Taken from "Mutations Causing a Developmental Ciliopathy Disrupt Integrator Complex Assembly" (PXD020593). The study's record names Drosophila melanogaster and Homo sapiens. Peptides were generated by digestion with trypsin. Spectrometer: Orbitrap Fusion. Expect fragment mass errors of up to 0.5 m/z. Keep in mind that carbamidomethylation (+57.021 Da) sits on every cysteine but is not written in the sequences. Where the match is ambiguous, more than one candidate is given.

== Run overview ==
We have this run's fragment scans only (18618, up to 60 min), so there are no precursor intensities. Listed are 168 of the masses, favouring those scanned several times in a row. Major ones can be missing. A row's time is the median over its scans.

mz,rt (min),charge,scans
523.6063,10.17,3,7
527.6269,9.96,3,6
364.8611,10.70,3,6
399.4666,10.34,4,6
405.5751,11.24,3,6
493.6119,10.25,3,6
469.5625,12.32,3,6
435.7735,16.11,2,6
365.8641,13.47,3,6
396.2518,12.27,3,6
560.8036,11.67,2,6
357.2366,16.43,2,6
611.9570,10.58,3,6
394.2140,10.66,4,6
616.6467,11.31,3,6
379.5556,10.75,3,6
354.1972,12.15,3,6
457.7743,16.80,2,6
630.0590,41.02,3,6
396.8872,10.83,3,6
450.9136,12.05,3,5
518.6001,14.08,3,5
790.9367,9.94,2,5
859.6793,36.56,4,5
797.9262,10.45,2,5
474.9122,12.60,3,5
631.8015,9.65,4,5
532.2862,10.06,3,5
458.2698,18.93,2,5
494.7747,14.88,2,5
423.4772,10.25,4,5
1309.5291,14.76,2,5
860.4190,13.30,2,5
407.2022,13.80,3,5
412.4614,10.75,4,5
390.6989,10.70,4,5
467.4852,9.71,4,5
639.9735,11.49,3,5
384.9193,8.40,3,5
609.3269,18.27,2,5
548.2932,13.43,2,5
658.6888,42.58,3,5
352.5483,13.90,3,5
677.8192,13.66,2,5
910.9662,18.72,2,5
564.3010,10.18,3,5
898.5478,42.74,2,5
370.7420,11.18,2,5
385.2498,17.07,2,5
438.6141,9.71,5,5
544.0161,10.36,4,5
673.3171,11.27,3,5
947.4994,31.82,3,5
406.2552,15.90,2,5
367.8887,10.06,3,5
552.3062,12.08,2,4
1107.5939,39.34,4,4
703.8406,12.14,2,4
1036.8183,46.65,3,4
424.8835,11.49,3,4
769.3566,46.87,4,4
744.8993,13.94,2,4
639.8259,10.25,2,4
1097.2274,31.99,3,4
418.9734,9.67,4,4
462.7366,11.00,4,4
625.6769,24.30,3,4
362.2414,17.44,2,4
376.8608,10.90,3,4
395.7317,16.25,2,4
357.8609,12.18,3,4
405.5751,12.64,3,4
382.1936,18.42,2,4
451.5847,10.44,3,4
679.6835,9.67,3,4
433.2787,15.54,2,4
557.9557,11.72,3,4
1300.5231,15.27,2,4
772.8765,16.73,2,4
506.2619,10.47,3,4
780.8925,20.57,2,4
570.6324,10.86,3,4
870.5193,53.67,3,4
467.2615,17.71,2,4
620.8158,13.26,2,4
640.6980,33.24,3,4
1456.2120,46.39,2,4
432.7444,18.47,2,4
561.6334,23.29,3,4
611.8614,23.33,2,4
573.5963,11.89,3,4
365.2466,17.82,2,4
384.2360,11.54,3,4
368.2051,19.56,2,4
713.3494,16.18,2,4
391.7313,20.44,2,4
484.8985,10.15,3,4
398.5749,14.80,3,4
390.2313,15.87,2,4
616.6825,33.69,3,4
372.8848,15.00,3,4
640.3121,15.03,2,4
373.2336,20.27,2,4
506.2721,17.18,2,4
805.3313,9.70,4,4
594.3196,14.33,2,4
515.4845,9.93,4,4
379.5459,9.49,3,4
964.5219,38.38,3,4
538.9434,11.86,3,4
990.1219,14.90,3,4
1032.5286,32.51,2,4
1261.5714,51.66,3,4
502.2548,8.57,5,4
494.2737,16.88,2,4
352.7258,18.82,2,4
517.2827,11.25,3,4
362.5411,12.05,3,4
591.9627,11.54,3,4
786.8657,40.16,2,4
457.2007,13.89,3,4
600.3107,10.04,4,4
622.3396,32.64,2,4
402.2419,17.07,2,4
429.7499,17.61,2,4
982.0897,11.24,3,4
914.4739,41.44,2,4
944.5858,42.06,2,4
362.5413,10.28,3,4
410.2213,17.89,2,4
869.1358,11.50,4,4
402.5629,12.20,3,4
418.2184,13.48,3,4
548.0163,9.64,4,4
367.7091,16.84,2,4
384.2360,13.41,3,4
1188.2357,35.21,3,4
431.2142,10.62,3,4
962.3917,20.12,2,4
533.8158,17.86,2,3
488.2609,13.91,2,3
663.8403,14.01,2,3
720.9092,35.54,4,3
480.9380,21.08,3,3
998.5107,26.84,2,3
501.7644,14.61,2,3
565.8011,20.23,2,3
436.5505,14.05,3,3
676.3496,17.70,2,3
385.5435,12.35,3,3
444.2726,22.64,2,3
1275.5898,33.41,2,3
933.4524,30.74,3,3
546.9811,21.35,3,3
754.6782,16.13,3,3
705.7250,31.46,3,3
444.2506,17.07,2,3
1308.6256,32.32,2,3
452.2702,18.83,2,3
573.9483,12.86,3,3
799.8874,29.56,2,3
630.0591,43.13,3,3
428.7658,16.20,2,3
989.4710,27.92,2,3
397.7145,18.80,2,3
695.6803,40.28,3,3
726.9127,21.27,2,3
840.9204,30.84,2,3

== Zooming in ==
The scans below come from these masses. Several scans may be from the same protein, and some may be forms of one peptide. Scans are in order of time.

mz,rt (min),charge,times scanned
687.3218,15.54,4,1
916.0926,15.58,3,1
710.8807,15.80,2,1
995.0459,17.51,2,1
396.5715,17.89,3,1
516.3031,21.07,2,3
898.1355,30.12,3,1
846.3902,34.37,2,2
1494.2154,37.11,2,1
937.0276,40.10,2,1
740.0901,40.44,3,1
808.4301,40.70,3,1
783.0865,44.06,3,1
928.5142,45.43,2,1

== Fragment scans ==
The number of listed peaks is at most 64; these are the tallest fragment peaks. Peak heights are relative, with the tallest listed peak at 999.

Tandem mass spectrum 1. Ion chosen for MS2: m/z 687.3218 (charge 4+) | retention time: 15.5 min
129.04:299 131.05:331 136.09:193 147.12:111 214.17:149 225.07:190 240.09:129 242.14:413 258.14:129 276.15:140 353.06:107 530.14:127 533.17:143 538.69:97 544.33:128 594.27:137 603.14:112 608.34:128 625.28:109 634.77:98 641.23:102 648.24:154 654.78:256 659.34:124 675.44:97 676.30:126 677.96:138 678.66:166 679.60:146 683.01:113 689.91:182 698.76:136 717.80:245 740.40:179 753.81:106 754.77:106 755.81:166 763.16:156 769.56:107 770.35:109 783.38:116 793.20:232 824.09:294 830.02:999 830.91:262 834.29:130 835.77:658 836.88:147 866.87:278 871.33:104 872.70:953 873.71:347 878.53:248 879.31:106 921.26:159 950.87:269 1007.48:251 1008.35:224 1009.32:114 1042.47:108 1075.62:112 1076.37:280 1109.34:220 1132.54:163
ID: IQQLLHICSDHYETSSADDEKEK - firm, 99%
Protein: 26S proteasome non-ATPase regulatory subunit 2 (Rpn1, Q9VW54)
Explained peaks:
129.04 299 y1-H2O
131.05 331 ?
136.09 193 immonium Y
147.12 111 y1
214.17 149 a2
225.07 190 b2-NH3
240.09 129 ?
242.14 413 b2
258.14 129 ?
276.15 140 y2
353.06 107 b3-NH3
530.14 127 ?
533.17 143 y4
538.69 97 ?
544.33 128 ?
594.27 137 ?
603.14 112 ?
608.34 128 ?
625.28 109 ?
634.77 98 ?
641.23 102 ?
648.24 154 y5
654.78 256 ?
659.34 124 ?
675.44 97 ?
676.30 126 ?
677.96 138 ?
678.66 166 ?
679.60 146 ?
683.01 113 precursor-H2O++++
689.91 182 ?
698.76 136 ?
717.80 245 y18+++
740.40 179 ?
753.81 106 ?
754.77 106 b12++
755.81 166 ?
763.16 156 y6
769.56 107 ?
770.35 109 ?
783.38 116 ?
793.20 232 y20+++
824.09 294 ?
830.02 999 ?
830.91 262 ?
834.29 130 y7
835.77 658 y21+++
836.88 147 ?
866.87 278 ?
871.33 104 y15++
872.70 953 ?
873.71 347 ?
878.53 248 y22+++
879.31 106 ?
921.26 159 y8
950.87 269 y16++
1007.48 251 y17++
1008.35 224 ?
1009.32 114 ?
1042.47 108 ?
1075.62 112 ?
1076.37 280 y18++ or b9-NH3
1109.34 220 y10
1132.54 163 y19++

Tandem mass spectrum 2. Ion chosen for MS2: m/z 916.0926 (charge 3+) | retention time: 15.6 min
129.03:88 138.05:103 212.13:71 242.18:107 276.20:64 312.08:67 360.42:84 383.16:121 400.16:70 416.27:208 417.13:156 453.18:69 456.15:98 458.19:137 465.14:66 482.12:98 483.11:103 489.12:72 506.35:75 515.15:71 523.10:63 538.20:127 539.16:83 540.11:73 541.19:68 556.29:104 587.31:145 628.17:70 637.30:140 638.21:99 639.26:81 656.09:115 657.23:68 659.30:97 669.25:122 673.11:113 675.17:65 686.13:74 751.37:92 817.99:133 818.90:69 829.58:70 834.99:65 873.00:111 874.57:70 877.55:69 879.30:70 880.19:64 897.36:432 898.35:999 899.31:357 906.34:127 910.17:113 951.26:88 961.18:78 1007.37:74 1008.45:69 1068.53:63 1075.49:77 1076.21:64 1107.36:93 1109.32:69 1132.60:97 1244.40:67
The same neutral mass as scan 1, in a different charge state and at about the same time. Recurring here: scan 1's b2, y2, y10, y16++, y17++ and y19++.
ID: IQQLLHICSDHYETSSADDEKEK - good, 90%
Protein: 26S proteasome non-ATPase regulatory subunit 2 (Rpn1, Q9VW54)
Explained peaks:
129.03 88 y1-H2O
138.05 103 ?
212.13 71 ?
242.18 107 b2
276.20 64 y2
312.08 67 ?
360.42 84 ?
383.16 121 ?
400.16 70 ?
416.27 208 ?
417.13 156 ?
453.18 69 ?
456.15 98 ?
458.19 137 ?
465.14 66 ?
482.12 98 ?
483.11 103 b4
489.12 72 ?
506.35 75 ?
515.15 71 ?
523.10 63 ?
538.20 127 ?
539.16 83 ?
540.11 73 ?
541.19 68 ?
556.29 104 ?
587.31 145 ?
628.17 70 ?
637.30 140 ?
638.21 99 ?
639.26 81 ?
656.09 115 ?
657.23 68 ?
659.30 97 ?
669.25 122 ?
673.11 113 ?
675.17 65 ?
686.13 74 ?
751.37 92 ?
817.99 133 ?
818.90 69 ?
829.58 70 b7-NH3
834.99 65 ?
873.00 111 ?
874.57 70 ?
877.55 69 ?
879.30 70 ?
880.19 64 ?
897.36 432 ?
898.35 999 ?
899.31 357 ?
906.34 127 ?
910.17 113 precursor-H2O+++
951.26 88 y16++
961.18 78 ?
1007.37 74 y17++
1008.45 69 ?
1068.53 63 ?
1075.49 77 b9-H2O
1076.21 64 y18++
1107.36 93 b19++
1109.32 69 y10
1132.60 97 y19++
1244.40 67 ?

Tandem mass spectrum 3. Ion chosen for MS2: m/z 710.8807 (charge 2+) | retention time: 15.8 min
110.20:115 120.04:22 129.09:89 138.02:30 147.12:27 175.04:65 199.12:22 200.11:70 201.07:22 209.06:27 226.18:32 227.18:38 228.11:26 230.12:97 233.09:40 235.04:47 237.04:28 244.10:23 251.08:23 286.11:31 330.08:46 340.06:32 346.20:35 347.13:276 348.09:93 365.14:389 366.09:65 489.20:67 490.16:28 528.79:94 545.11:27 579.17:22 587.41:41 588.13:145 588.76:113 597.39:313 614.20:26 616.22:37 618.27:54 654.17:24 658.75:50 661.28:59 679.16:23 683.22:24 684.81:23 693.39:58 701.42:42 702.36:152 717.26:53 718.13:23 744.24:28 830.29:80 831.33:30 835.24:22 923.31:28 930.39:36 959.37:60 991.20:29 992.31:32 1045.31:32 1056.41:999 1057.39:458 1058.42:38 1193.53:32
ID: NLHPELVESVQR - firm, 99%
Protein: GH01794p (Rcd5, Q9VZJ3)
Explained peaks:
110.20 115 ?
120.04 22 ?
129.09 89 ?
138.02 30 ?
147.12 27 ?
175.04 65 y1
199.12 22 ?
200.11 70 a2
201.07 22 ?
209.06 27 ?
226.18 32 ?
227.18 38 ?
228.11 26 ?
230.12 97 ?
233.09 40 ?
235.04 47 ?
237.04 28 ?
244.10 23 ?
251.08 23 ?
286.11 31 y2-NH3
330.08 46 ?
340.06 32 ?
346.20 35 ?
347.13 276 b3-H2O
348.09 93 ?
365.14 389 b3
366.09 65 b3 iso1
489.20 67 y4
490.16 28 y4 iso1
528.79 94 y9++
545.11 27 ?
579.17 22 ?
587.41 41 ?
588.13 145 y10-H2O++
588.76 113 ?
597.39 313 y10++
614.20 26 ?
616.22 37 ?
618.27 54 y5
654.17 24 ?
658.75 50 ?
661.28 59 ?
679.16 23 ?
683.22 24 ?
684.81 23 ?
693.39 58 ?
701.42 42 ?
702.36 152 ?
717.26 53 y6
718.13 23 y6 iso1
744.24 28 ?
830.29 80 y7
831.33 30 y7 iso1
835.24 22 ?
923.31 28 ?
930.39 36 ?
959.37 60 y8
991.20 29 ?
992.31 32 ?
1045.31 32 ?
1056.41 999 y9
1057.39 458 y9 iso1
1058.42 38 ?
1193.53 32 y10

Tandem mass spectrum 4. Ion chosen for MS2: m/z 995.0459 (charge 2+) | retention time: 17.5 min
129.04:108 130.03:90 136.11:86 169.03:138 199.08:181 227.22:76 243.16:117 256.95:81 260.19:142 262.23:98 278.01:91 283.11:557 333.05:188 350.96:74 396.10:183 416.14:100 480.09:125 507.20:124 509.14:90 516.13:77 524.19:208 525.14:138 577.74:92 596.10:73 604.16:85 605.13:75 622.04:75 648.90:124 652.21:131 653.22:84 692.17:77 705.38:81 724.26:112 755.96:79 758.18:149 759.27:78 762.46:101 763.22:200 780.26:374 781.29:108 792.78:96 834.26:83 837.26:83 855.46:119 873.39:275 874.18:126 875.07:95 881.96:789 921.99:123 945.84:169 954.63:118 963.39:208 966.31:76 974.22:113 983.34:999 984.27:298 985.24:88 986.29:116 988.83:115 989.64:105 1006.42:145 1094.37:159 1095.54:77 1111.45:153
ID: IIPANLQQQPQNQQQIK - firm, 99%
Protein: PAX-interacting protein 1 (Ptip, Q9VUB7)
Explained peaks:
129.04 108 y1-H2O
130.03 90 ?
136.11 86 ?
169.03 138 ?
199.08 181 a2
227.22 76 b2
243.16 117 ?
256.95 81 ?
260.19 142 y2
262.23 98 ?
278.01 91 ?
283.11 557 ?
333.05 188 ?
350.96 74 ?
396.10 183 ?
416.14 100 ?
480.09 125 ?
507.20 124 ?
509.14 90 b5
516.13 77 y4
524.19 208 ?
525.14 138 ?
577.74 92 ?
596.10 73 ?
604.16 85 b6-H2O
605.13 75 ?
622.04 75 b6
648.90 124 ?
652.21 131 ?
653.22 84 ?
692.17 77 ?
705.38 81 ?
724.26 112 ?
755.96 79 ?
758.18 149 y6
759.27 78 y6 iso1
762.46 101 ?
763.22 200 ?
780.26 374 ?
781.29 108 ?
792.78 96 ?
834.26 83 ?
837.26 83 ?
855.46 119 ?
873.39 275 ?
874.18 126 ?
875.07 95 ?
881.96 789 y15++
921.99 123 ?
945.84 169 ?
954.63 118 ?
963.39 208 ?
966.31 76 y8-NH3
974.22 113 ?
983.34 999 y8
984.27 298 y8 iso1
985.24 88 ?
986.29 116 ?
988.83 115 ?
989.64 105 ?
1006.42 145 b9
1094.37 159 ?
1095.54 77 ?
1111.45 153 y9

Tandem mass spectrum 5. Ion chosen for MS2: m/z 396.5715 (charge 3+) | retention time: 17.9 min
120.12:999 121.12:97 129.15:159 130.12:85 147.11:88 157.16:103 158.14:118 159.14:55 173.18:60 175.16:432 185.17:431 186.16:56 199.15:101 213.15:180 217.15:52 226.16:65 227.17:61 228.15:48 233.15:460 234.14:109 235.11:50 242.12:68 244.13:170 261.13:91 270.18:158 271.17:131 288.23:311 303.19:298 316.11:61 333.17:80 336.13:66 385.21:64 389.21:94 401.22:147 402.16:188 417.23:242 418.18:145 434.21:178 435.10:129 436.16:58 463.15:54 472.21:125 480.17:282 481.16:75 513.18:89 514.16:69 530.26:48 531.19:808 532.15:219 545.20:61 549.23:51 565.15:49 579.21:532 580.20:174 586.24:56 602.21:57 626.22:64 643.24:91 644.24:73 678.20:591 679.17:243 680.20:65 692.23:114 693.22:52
ID: RLFQGNALLR - firm, 99%
Protein: Small ribosomal subunit protein uS4 (RpS9, P55935)
Explained peaks:
120.12 999 immonium F
121.12 97 ?
129.15 159 a1
130.12 85 ?
147.11 88 ?
157.16 103 ?
158.14 118 ?
159.14 55 ?
173.18 60 ?
175.16 432 y1
185.17 431 ?
186.16 56 ?
199.15 101 ?
213.15 180 ?
217.15 52 ?
226.16 65 ?
227.17 61 ?
228.15 48 ?
233.15 460 ?
234.14 109 ?
235.11 50 ?
242.12 68 a2
244.13 170 ?
261.13 91 ?
270.18 158 b2
271.17 131 ?
288.23 311 y2
303.19 298 ?
316.11 61 ?
333.17 80 ?
336.13 66 ?
385.21 64 ?
389.21 94 a3
401.22 147 y3
402.16 188 ?
417.23 242 b3
418.18 145 ?
434.21 178 ?
435.10 129 ?
436.16 58 ?
463.15 54 ?
472.21 125 y4
480.17 282 ?
481.16 75 ?
513.18 89 ?
514.16 69 ?
530.26 48 ?
531.19 808 ?
532.15 219 ?
545.20 61 ?
549.23 51 ?
565.15 49 ?
579.21 532 ?
580.20 174 ?
586.24 56 ?
602.21 57 ?
626.22 64 ?
643.24 91 y6
644.24 73 ?
678.20 591 ?
679.17 243 ?
680.20 65 ?
692.23 114 ?
693.22 52 ?

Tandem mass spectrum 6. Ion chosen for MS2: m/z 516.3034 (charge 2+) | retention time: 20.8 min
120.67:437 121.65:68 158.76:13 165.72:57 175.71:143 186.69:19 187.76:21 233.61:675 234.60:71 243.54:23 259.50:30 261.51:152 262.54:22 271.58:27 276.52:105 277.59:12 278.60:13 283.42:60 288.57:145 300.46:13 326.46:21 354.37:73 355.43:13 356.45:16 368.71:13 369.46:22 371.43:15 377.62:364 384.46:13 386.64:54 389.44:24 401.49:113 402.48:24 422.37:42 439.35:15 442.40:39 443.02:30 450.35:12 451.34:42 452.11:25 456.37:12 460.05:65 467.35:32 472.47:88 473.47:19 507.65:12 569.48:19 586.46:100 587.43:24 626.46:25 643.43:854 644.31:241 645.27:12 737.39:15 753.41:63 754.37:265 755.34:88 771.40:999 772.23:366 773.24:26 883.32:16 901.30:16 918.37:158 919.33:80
Against scan 5, this peptide measures about 156.10 Da lighter. The peaks in common include scan 5's y2, y3, y4 and y6. Moved by the same mass: scan 5's b3 to 261.51 (b2 here).
ID: LFQGNALLR - firm, 99%
Protein: Small ribosomal subunit protein uS4 (RpS9, P55935)
Explained peaks:
120.67 437 ?
121.65 68 ?
158.76 13 ?
165.72 57 ?
175.71 143 ?
186.69 19 ?
187.76 21 ?
233.61 675 ?
234.60 71 ?
243.54 23 ?
259.50 30 ?
261.51 152 b2
262.54 22 ?
271.58 27 ?
276.52 105 ?
277.59 12 ?
278.60 13 ?
283.42 60 ?
288.57 145 y2
300.46 13 ?
326.46 21 ?
354.37 73 ?
355.43 13 ?
356.45 16 ?
368.71 13 ?
369.46 22 ?
371.43 15 ?
377.62 364 ?
384.46 13 ?
386.64 54 ?
389.44 24 b3
401.49 113 y3
402.48 24 y3 iso1
422.37 42 ?
439.35 15 ?
442.40 39 ?
443.02 30 ?
450.35 12 ?
451.34 42 ?
452.11 25 ?
456.37 12 ?
460.05 65 y8++
467.35 32 ?
472.47 88 y4
473.47 19 y4 iso1
507.65 12 ?
569.48 19 ?
586.46 100 y5
587.43 24 y5 iso1
626.46 25 y6-NH3
643.43 854 y6
644.31 241 y6 iso1
645.27 12 ?
737.39 15 ?
753.41 63 ?
754.37 265 ?
755.34 88 ?
771.40 999 y7
772.23 366 y7 iso1
773.24 26 ?
883.32 16 ?
901.30 16 ?
918.37 158 y8
919.33 80 y8 iso1

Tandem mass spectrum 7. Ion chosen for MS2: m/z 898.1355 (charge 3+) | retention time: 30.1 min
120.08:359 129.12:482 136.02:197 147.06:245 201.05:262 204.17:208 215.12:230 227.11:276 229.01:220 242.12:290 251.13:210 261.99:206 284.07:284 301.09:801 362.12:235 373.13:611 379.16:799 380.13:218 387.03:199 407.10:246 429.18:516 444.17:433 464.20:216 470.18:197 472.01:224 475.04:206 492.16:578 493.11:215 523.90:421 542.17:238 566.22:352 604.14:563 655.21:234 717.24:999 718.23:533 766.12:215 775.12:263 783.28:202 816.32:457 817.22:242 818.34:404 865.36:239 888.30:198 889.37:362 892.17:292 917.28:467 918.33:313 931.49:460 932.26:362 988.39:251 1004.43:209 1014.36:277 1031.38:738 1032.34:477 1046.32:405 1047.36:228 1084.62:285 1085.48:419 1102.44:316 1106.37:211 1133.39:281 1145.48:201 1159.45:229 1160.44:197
ID: IQHIPVDENLQFNLNTVLCAPTR - firm, 99%
Protein: PAX-interacting protein 1 (Ptip, Q9VUB7)
Explained peaks:
120.08 359 immonium F
129.12 482 ?
136.02 197 ?
147.06 245 ?
201.05 262 ?
204.17 208 ?
215.12 230 ?
227.11 276 ?
229.01 220 ?
242.12 290 b2
251.13 210 ?
261.99 206 ?
284.07 284 ?
301.09 801 ?
362.12 235 b3-NH3
373.13 611 y3
379.16 799 b3
380.13 218 b3 iso1
387.03 199 ?
407.10 246 ?
429.18 516 ?
444.17 433 y4
464.20 216 a4
470.18 197 ?
472.01 224 ?
475.04 206 ?
492.16 578 b4
493.11 215 b4 iso1
523.90 421 b9++
542.17 238 ?
566.22 352 ?
604.14 563 y5
655.21 234 ?
717.24 999 y6
718.23 533 y6 iso1
766.12 215 ?
775.12 263 ?
783.28 202 ?
816.32 457 y7
817.22 242 y7 iso1
818.34 404 ?
865.36 239 ?
888.30 198 b15++
889.37 362 ?
892.17 292 precursor-H2O+++
917.28 467 y8
918.33 313 y8 iso1
931.49 460 ?
932.26 362 ?
988.39 251 b17++
1004.43 209 ?
1014.36 277 y9-NH3
1031.38 738 y9
1032.34 477 y9 iso1
1046.32 405 b9
1047.36 228 b9 iso1
1084.62 285 ?
1085.48 419 ?
1102.44 316 ?
1106.37 211 ?
1133.39 281 ?
1145.48 201 ?
1159.45 229 b10
1160.44 197 ?

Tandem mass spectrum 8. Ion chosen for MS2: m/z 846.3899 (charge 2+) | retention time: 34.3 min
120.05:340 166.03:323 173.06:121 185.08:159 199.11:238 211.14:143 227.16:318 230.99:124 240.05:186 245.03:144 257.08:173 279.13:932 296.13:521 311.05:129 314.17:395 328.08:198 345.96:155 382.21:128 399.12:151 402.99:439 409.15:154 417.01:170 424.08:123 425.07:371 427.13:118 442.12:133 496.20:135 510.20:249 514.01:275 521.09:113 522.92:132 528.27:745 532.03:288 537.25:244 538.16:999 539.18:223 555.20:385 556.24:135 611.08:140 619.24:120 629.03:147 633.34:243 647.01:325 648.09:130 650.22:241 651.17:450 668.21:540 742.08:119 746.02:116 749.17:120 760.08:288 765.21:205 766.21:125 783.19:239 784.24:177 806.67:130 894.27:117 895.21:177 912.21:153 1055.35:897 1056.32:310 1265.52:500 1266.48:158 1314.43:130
ID: QQANILDEGDDDVLF - firm, 99%
Protein: V-type proton ATPase subunit D 1 (Vha36-1, Q9V7D2)
Explained peaks:
120.05 340 immonium F
166.03 323 y1
173.06 121 ?
185.08 159 ?
199.11 238 ?
211.14 143 ?
227.16 318 ?
230.99 124 ?
240.05 186 b2-NH3
245.03 144 ?
257.08 173 b2
279.13 932 y2
296.13 521 ?
311.05 129 b3-NH3
314.17 395 ?
328.08 198 b3
345.96 155 ?
382.21 128 ?
399.12 151 ?
402.99 439 ?
409.15 154 ?
417.01 170 ?
424.08 123 b4-H2O
425.07 371 b4-NH3
427.13 118 ?
442.12 133 b4
496.20 135 ?
510.20 249 ?
514.01 275 ?
521.09 113 ?
522.92 132 ?
528.27 745 ?
532.03 288 ?
537.25 244 b5-H2O
538.16 999 b5-NH3
539.18 223 b5-NH3 iso1
555.20 385 b5
556.24 135 b5 iso1
611.08 140 ?
619.24 120 ?
629.03 147 ?
633.34 243 ?
647.01 325 ?
648.09 130 ?
650.22 241 b6-H2O
651.17 450 ?
668.21 540 b6
742.08 119 ?
746.02 116 ?
749.17 120 ?
760.08 288 ?
765.21 205 ?
766.21 125 ?
783.19 239 b7
784.24 177 ?
806.67 130 ?
894.27 117 b8-H2O
895.21 177 ?
912.21 153 ?
1055.35 897 ?
1056.32 310 ?
1265.52 500 ?
1266.48 158 ?
1314.43 130 b12

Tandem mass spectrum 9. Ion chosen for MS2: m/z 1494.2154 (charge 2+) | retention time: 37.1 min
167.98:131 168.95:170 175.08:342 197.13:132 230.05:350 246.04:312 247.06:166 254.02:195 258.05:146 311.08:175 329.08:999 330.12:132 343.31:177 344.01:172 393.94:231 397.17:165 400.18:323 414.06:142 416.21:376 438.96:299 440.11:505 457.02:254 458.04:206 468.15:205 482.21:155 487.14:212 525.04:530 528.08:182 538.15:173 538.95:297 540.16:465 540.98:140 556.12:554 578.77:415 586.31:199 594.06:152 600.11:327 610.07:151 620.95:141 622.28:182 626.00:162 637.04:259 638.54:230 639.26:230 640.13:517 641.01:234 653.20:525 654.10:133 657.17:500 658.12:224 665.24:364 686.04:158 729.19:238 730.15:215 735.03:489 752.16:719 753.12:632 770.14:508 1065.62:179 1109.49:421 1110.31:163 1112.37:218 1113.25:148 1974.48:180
ID: DNVAGVTLPVFESYQDGSDTYELAGLAR - firm, 99%
Protein: V-type proton ATPase subunit D 1 (Vha36-1, Q9V7D2)
Explained peaks:
167.98 131 ?
168.95 170 ?
175.08 342 y1
197.13 132 ?
230.05 350 b2
246.04 312 y2
247.06 166 ?
254.02 195 ?
258.05 146 ?
311.08 175 b3-H2O
329.08 999 b3
330.12 132 ?
343.31 177 ?
344.01 172 ?
393.94 231 ?
397.17 165 ?
400.18 323 b4
414.06 142 ?
416.21 376 y4
438.96 299 b5-H2O
440.11 505 b5-NH3
457.02 254 b5
458.04 206 ?
468.15 205 ?
482.21 155 ?
487.14 212 y5
525.04 530 ?
528.08 182 a6
538.15 173 b6-H2O
538.95 297 b6-NH3
540.16 465 ?
540.98 140 ?
556.12 554 b6
578.77 415 ?
586.31 199 ?
594.06 152 ?
600.11 327 y6
610.07 151 ?
620.95 141 ?
622.28 182 ?
626.00 162 ?
637.04 259 ?
638.54 230 ?
639.26 230 b7-H2O
640.13 517 b7-NH3
641.01 234 b7-NH3 iso1
653.20 525 ?
654.10 133 ?
657.17 500 b7
658.12 224 b7 iso1
665.24 364 ?
686.04 158 ?
729.19 238 y7
730.15 215 ?
735.03 489 ?
752.16 719 b8-H2O
753.12 632 ?
770.14 508 b8
1065.62 179 ?
1109.49 421 y20++
1110.31 163 ?
1112.37 218 ?
1113.25 148 ?
1974.48 180 ?

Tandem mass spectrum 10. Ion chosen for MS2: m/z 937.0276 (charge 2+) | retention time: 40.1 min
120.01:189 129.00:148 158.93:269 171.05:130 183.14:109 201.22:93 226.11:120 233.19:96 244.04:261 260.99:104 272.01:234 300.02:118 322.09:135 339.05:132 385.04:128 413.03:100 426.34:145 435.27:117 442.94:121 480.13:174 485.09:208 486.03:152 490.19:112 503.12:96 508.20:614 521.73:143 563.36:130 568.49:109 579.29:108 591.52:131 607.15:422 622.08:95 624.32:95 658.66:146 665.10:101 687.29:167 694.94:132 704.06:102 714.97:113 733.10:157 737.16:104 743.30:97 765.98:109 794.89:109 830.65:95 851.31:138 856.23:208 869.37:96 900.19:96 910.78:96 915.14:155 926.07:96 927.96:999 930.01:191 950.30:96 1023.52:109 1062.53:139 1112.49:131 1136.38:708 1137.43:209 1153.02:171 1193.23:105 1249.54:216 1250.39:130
ID: QPLWVLPLYSLLSSEK - good, 90%
Protein: Probable ATP-dependent RNA helicase kurz (kz, O46072)
Explained peaks:
120.01 189 ?
129.00 148 y1-H2O
158.93 269 immonium W
171.05 130 ?
183.14 109 ?
201.22 93 ?
226.11 120 b2
233.19 96 ?
244.04 261 ?
260.99 104 ?
272.01 234 ?
300.02 118 ?
322.09 135 b3-NH3
339.05 132 b3
385.04 128 ?
413.03 100 ?
426.34 145 ?
435.27 117 ?
442.94 121 ?
480.13 174 ?
485.09 208 ?
486.03 152 ?
490.19 112 ?
503.12 96 ?
508.20 614 b4-NH3
521.73 143 ?
563.36 130 y5
568.49 109 ?
579.29 108 ?
591.52 131 ?
607.15 422 b5-NH3
622.08 95 ?
624.32 95 b5
658.66 146 ?
665.10 101 ?
687.29 167 ?
694.94 132 ?
704.06 102 ?
714.97 113 ?
733.10 157 ?
737.16 104 ?
743.30 97 ?
765.98 109 ?
794.89 109 ?
830.65 95 ?
851.31 138 ?
856.23 208 ?
869.37 96 ?
900.19 96 ?
910.78 96 ?
915.14 155 ?
926.07 96 ?
927.96 999 precursor-H2O++
930.01 191 ?
950.30 96 ?
1023.52 109 ?
1062.53 139 ?
1112.49 131 ?
1136.38 708 y10
1137.43 209 y10 iso1
1153.02 171 ?
1193.23 105 ?
1249.54 216 y11
1250.39 130 y11 iso1

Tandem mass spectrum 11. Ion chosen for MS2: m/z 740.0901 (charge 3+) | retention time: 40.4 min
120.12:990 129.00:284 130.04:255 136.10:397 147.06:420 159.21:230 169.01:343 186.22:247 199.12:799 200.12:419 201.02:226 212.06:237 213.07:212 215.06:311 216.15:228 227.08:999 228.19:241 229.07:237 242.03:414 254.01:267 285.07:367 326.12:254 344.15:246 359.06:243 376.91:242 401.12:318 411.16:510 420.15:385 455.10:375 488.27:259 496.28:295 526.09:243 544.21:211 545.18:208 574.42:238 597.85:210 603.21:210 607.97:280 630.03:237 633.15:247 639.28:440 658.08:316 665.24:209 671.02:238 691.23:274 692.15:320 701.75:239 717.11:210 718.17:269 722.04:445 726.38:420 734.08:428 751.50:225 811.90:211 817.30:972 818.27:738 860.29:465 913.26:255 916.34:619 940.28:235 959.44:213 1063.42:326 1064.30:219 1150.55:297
ID: LLVELASLQTSFVTLDEVIK - firm, 99%
Protein: V-type proton ATPase subunit D 1 (Vha36-1, Q9V7D2)
Explained peaks:
120.12 990 immonium F
129.00 284 y1-H2O
130.04 255 ?
136.10 397 ?
147.06 420 y1
159.21 230 ?
169.01 343 ?
186.22 247 ?
199.12 799 a2
200.12 419 ?
201.02 226 ?
212.06 237 ?
213.07 212 ?
215.06 311 ?
216.15 228 ?
227.08 999 b2
228.19 241 ?
229.07 237 ?
242.03 414 y2-H2O
254.01 267 ?
285.07 367 ?
326.12 254 b3
344.15 246 ?
359.06 243 y3
376.91 242 ?
401.12 318 ?
411.16 510 ?
420.15 385 ?
455.10 375 b4
488.27 259 y4
496.28 295 ?
526.09 243 ?
544.21 211 ?
545.18 208 ?
574.42 238 ?
597.85 210 ?
603.21 210 y5
607.97 280 ?
630.03 237 ?
633.15 247 ?
639.28 440 b6
658.08 316 ?
665.24 209 ?
671.02 238 ?
691.23 274 ?
692.15 320 ?
701.75 239 b13++
717.11 210 ?
718.17 269 ?
722.04 445 ?
726.38 420 b7
734.08 428 precursor-H2O+++
751.50 225 ?
811.90 211 ?
817.30 972 y7
818.27 738 ?
860.29 465 ?
913.26 255 ?
916.34 619 y8
940.28 235 ?
959.44 213 ?
1063.42 326 y9
1064.30 219 y9 iso1
1150.55 297 y10

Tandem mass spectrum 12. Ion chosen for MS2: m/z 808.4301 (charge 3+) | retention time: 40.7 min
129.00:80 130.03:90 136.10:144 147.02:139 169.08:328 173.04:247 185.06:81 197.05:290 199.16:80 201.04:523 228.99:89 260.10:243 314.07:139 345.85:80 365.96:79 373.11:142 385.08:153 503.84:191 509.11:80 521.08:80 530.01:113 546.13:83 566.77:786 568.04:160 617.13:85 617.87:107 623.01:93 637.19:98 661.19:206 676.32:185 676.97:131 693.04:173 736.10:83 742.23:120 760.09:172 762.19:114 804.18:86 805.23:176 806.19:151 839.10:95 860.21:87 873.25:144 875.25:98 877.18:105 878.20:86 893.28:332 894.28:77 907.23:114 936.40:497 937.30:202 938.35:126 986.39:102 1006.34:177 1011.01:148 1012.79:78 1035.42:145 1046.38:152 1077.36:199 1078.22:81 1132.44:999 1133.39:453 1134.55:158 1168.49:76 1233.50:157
ID: AELATDEYLALTPVMEGFVILK - firm, 99%
Protein: 26S proteasome non-ATPase regulatory subunit 2 (Rpn1, Q9VW54)
Explained peaks:
129.00 80 y1-H2O
130.03 90 ?
136.10 144 immonium Y
147.02 139 y1
169.08 328 ?
173.04 247 a2
185.06 81 ?
197.05 290 ?
199.16 80 ?
201.04 523 b2
228.99 89 ?
260.10 243 y2
314.07 139 b3
345.85 80 ?
365.96 79 ?
373.11 142 y3
385.08 153 b4
503.84 191 ?
509.11 80 ?
521.08 80 ?
530.01 113 ?
546.13 83 ?
566.77 786 y10++
568.04 160 ?
617.13 85 y11++
617.87 107 ?
623.01 93 ?
637.19 98 b12-H2O++
661.19 206 ?
676.32 185 y6
676.97 131 ?
693.04 173 ?
736.10 83 ?
742.23 120 ?
760.09 172 ?
762.19 114 ?
804.18 86 ?
805.23 176 y7
806.19 151 ?
839.10 95 ?
860.21 87 ?
873.25 144 ?
875.25 98 b8-H2O
877.18 105 ?
878.20 86 ?
893.28 332 b8
894.28 77 b8 iso1
907.23 114 ?
936.40 497 y8
937.30 202 y8 iso1
938.35 126 ?
986.39 102 ?
1006.34 177 b9
1011.01 148 ?
1012.79 78 ?
1035.42 145 y9
1046.38 152 ?
1077.36 199 b10
1078.22 81 b10 iso1
1132.44 999 y10
1133.39 453 y10 iso1
1134.55 158 ?
1168.49 76 y21-NH3++
1233.50 157 y11

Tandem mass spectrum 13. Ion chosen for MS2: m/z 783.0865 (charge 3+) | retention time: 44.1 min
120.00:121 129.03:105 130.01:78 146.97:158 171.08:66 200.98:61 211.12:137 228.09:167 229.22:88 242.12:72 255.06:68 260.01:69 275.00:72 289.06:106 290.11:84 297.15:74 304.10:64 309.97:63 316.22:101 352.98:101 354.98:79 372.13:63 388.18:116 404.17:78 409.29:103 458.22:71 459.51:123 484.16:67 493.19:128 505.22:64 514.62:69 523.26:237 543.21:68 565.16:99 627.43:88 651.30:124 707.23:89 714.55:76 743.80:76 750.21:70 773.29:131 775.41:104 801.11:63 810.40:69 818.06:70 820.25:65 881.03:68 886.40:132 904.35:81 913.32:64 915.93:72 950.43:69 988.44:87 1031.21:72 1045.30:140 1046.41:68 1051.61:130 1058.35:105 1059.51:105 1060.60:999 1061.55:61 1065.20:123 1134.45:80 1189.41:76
ID: QLM(ox)NPM(ox)AVAGLMATLVSLLDVK - good, 90%
Protein: 26S proteasome non-ATPase regulatory subunit 2 (Rpn1, Q9VW54)
Explained peaks:
120.00 121 ?
129.03 105 y1-H2O
130.01 78 ?
146.97 158 y1
171.08 66 ?
200.98 61 ?
211.12 137 ?
228.09 167 y2-H2O
229.22 88 ?
242.12 72 b2
255.06 68 ?
260.01 69 ?
275.00 72 ?
289.06 106 ?
290.11 84 ?
297.15 74 ?
304.10 64 ?
309.97 63 ?
316.22 101 ?
352.98 101 ?
354.98 79 ?
372.13 63 ?
388.18 116 ?
404.17 78 ?
409.29 103 ?
458.22 71 ?
459.51 123 ?
484.16 67 ?
493.19 128 ?
505.22 64 ?
514.62 69 ?
523.26 237 b10++
543.21 68 ?
565.16 99 ?
627.43 88 ?
651.30 124 ?
707.23 89 y14-NH3++ or y14-H2O++
714.55 76 ?
743.80 76 ?
750.21 70 ?
773.29 131 y7
775.41 104 ?
801.11 63 ?
810.40 69 ?
818.06 70 b7
820.25 65 ?
881.03 68 b17++
886.40 132 y8
904.35 81 ?
913.32 64 ?
915.93 72 ?
950.43 69 ?
988.44 87 b9
1031.21 72 ?
1045.30 140 b10
1046.41 68 b10 iso1
1051.61 130 b20++
1058.35 105 y10
1059.51 105 ?
1060.60 999 ?
1061.55 61 ?
1065.20 123 ?
1134.45 80 ?
1189.41 76 y11

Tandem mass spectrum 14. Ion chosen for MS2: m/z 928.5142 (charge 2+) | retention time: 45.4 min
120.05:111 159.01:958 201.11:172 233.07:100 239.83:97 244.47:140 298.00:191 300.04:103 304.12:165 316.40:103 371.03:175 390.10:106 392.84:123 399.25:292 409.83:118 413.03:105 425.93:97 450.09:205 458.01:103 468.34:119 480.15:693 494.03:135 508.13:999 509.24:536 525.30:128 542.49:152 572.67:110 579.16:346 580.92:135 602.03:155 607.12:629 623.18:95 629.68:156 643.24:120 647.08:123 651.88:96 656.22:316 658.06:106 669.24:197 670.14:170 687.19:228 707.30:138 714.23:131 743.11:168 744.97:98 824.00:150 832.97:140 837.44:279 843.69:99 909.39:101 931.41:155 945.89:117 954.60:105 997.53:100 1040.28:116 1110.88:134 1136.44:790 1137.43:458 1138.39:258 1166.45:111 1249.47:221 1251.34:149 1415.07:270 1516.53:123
ID: (pyro)-QPLWVLPLYSLLSSEK - tentative, 50%
Protein: Probable ATP-dependent RNA helicase kurz (kz, O46072), if the peptide is right
Explained peaks:
120.05 111 ?
159.01 958 immonium W
201.11 172 ?
233.07 100 ?
239.83 97 ?
244.47 140 ?
298.00 191 ?
300.04 103 ?
304.12 165 ?
316.40 103 ?
371.03 175 ?
390.10 106 ?
392.84 123 ?
399.25 292 ?
409.83 118 ?
413.03 105 ?
425.93 97 ?
450.09 205 y4
458.01 103 ?
468.34 119 ?
480.15 693 a4
494.03 135 ?
508.13 999 b4
509.24 536 ?
525.30 128 ?
542.49 152 ?
572.67 110 ?
579.16 346 a5
580.92 135 ?
602.03 155 ?
607.12 629 b5
623.18 95 ?
629.68 156 ?
643.24 120 ?
647.08 123 ?
651.88 96 ?
656.22 316 ?
658.06 106 ?
669.24 197 ?
670.14 170 ?
687.19 228 ?
707.30 138 ?
714.23 131 ?
743.11 168 ?
744.97 98 ?
824.00 150 ?
832.97 140 ?
837.44 279 ?
843.69 99 ?
909.39 101 ?
931.41 155 ?
945.89 117 ?
954.60 105 ?
997.53 100 ?
1040.28 116 ?
1110.88 134 ?
1136.44 790 y10
1137.43 458 y10 iso1
1138.39 258 ?
1166.45 111 ?
1249.47 221 y11
1251.34 149 ?
1415.07 270 ?
1516.53 123 ?

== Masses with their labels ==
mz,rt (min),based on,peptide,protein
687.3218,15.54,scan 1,IQQLLHICSDHYETSSADDEKEK,Rpn1
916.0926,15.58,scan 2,IQQLLHICSDHYETSSADDEKEK,Rpn1
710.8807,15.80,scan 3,NLHPELVESVQR,Rcd5
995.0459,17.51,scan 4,IIPANLQQQPQNQQQIK,Ptip
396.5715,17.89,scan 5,RLFQGNALLR,RpS9
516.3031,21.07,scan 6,LFQGNALLR,RpS9
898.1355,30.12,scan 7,IQHIPVDENLQFNLNTVLCAPTR,Ptip
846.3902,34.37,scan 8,QQANILDEGDDDVLF,Vha36-1
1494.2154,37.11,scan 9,DNVAGVTLPVFESYQDGSDTYELAGLAR,Vha36-1
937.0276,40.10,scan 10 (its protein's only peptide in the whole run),QPLWVLPLYSLLSSEK,kz (rests on one peptide)
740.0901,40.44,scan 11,LLVELASLQTSFVTLDEVIK,Vha36-1
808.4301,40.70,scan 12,AELATDEYLALTPVMEGFVILK,Rpn1
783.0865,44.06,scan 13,QLM(ox)NPM(ox)AVAGLMATLVSLLDVK,Rpn1
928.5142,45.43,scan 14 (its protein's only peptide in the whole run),(pyro)-QPLWVLPLYSLLSSEK (only a guess),"kz, if the peptide is right (rests on one peptide)"

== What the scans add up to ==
- Scans 1, 2, 12 and 13: 3 peptides of 26S proteasome non-ATPase regulatory subunit 2 (Rpn1, Q9VW54). These scans cover residues 610-632, 797-818 and 891-912 of its 919 residues.
- Scans 4 and 7: 2 peptides of PAX-interacting protein 1 (Ptip, Q9VUB7). These scans cover residues 362-378 and 2154-2176 of its 2294 residues.
- Scans 5 and 6: 2 peptides of Small ribosomal subunit protein uS4 (RpS9, P55935). These scans cover residues 71-80 of its 195 residues.
- Scans 8, 9 and 11: 3 peptides of V-type proton ATPase subunit D 1 (Vha36-1, Q9V7D2). These scans cover residues 99-126, 144-163 and 232-246 of its 246 residues.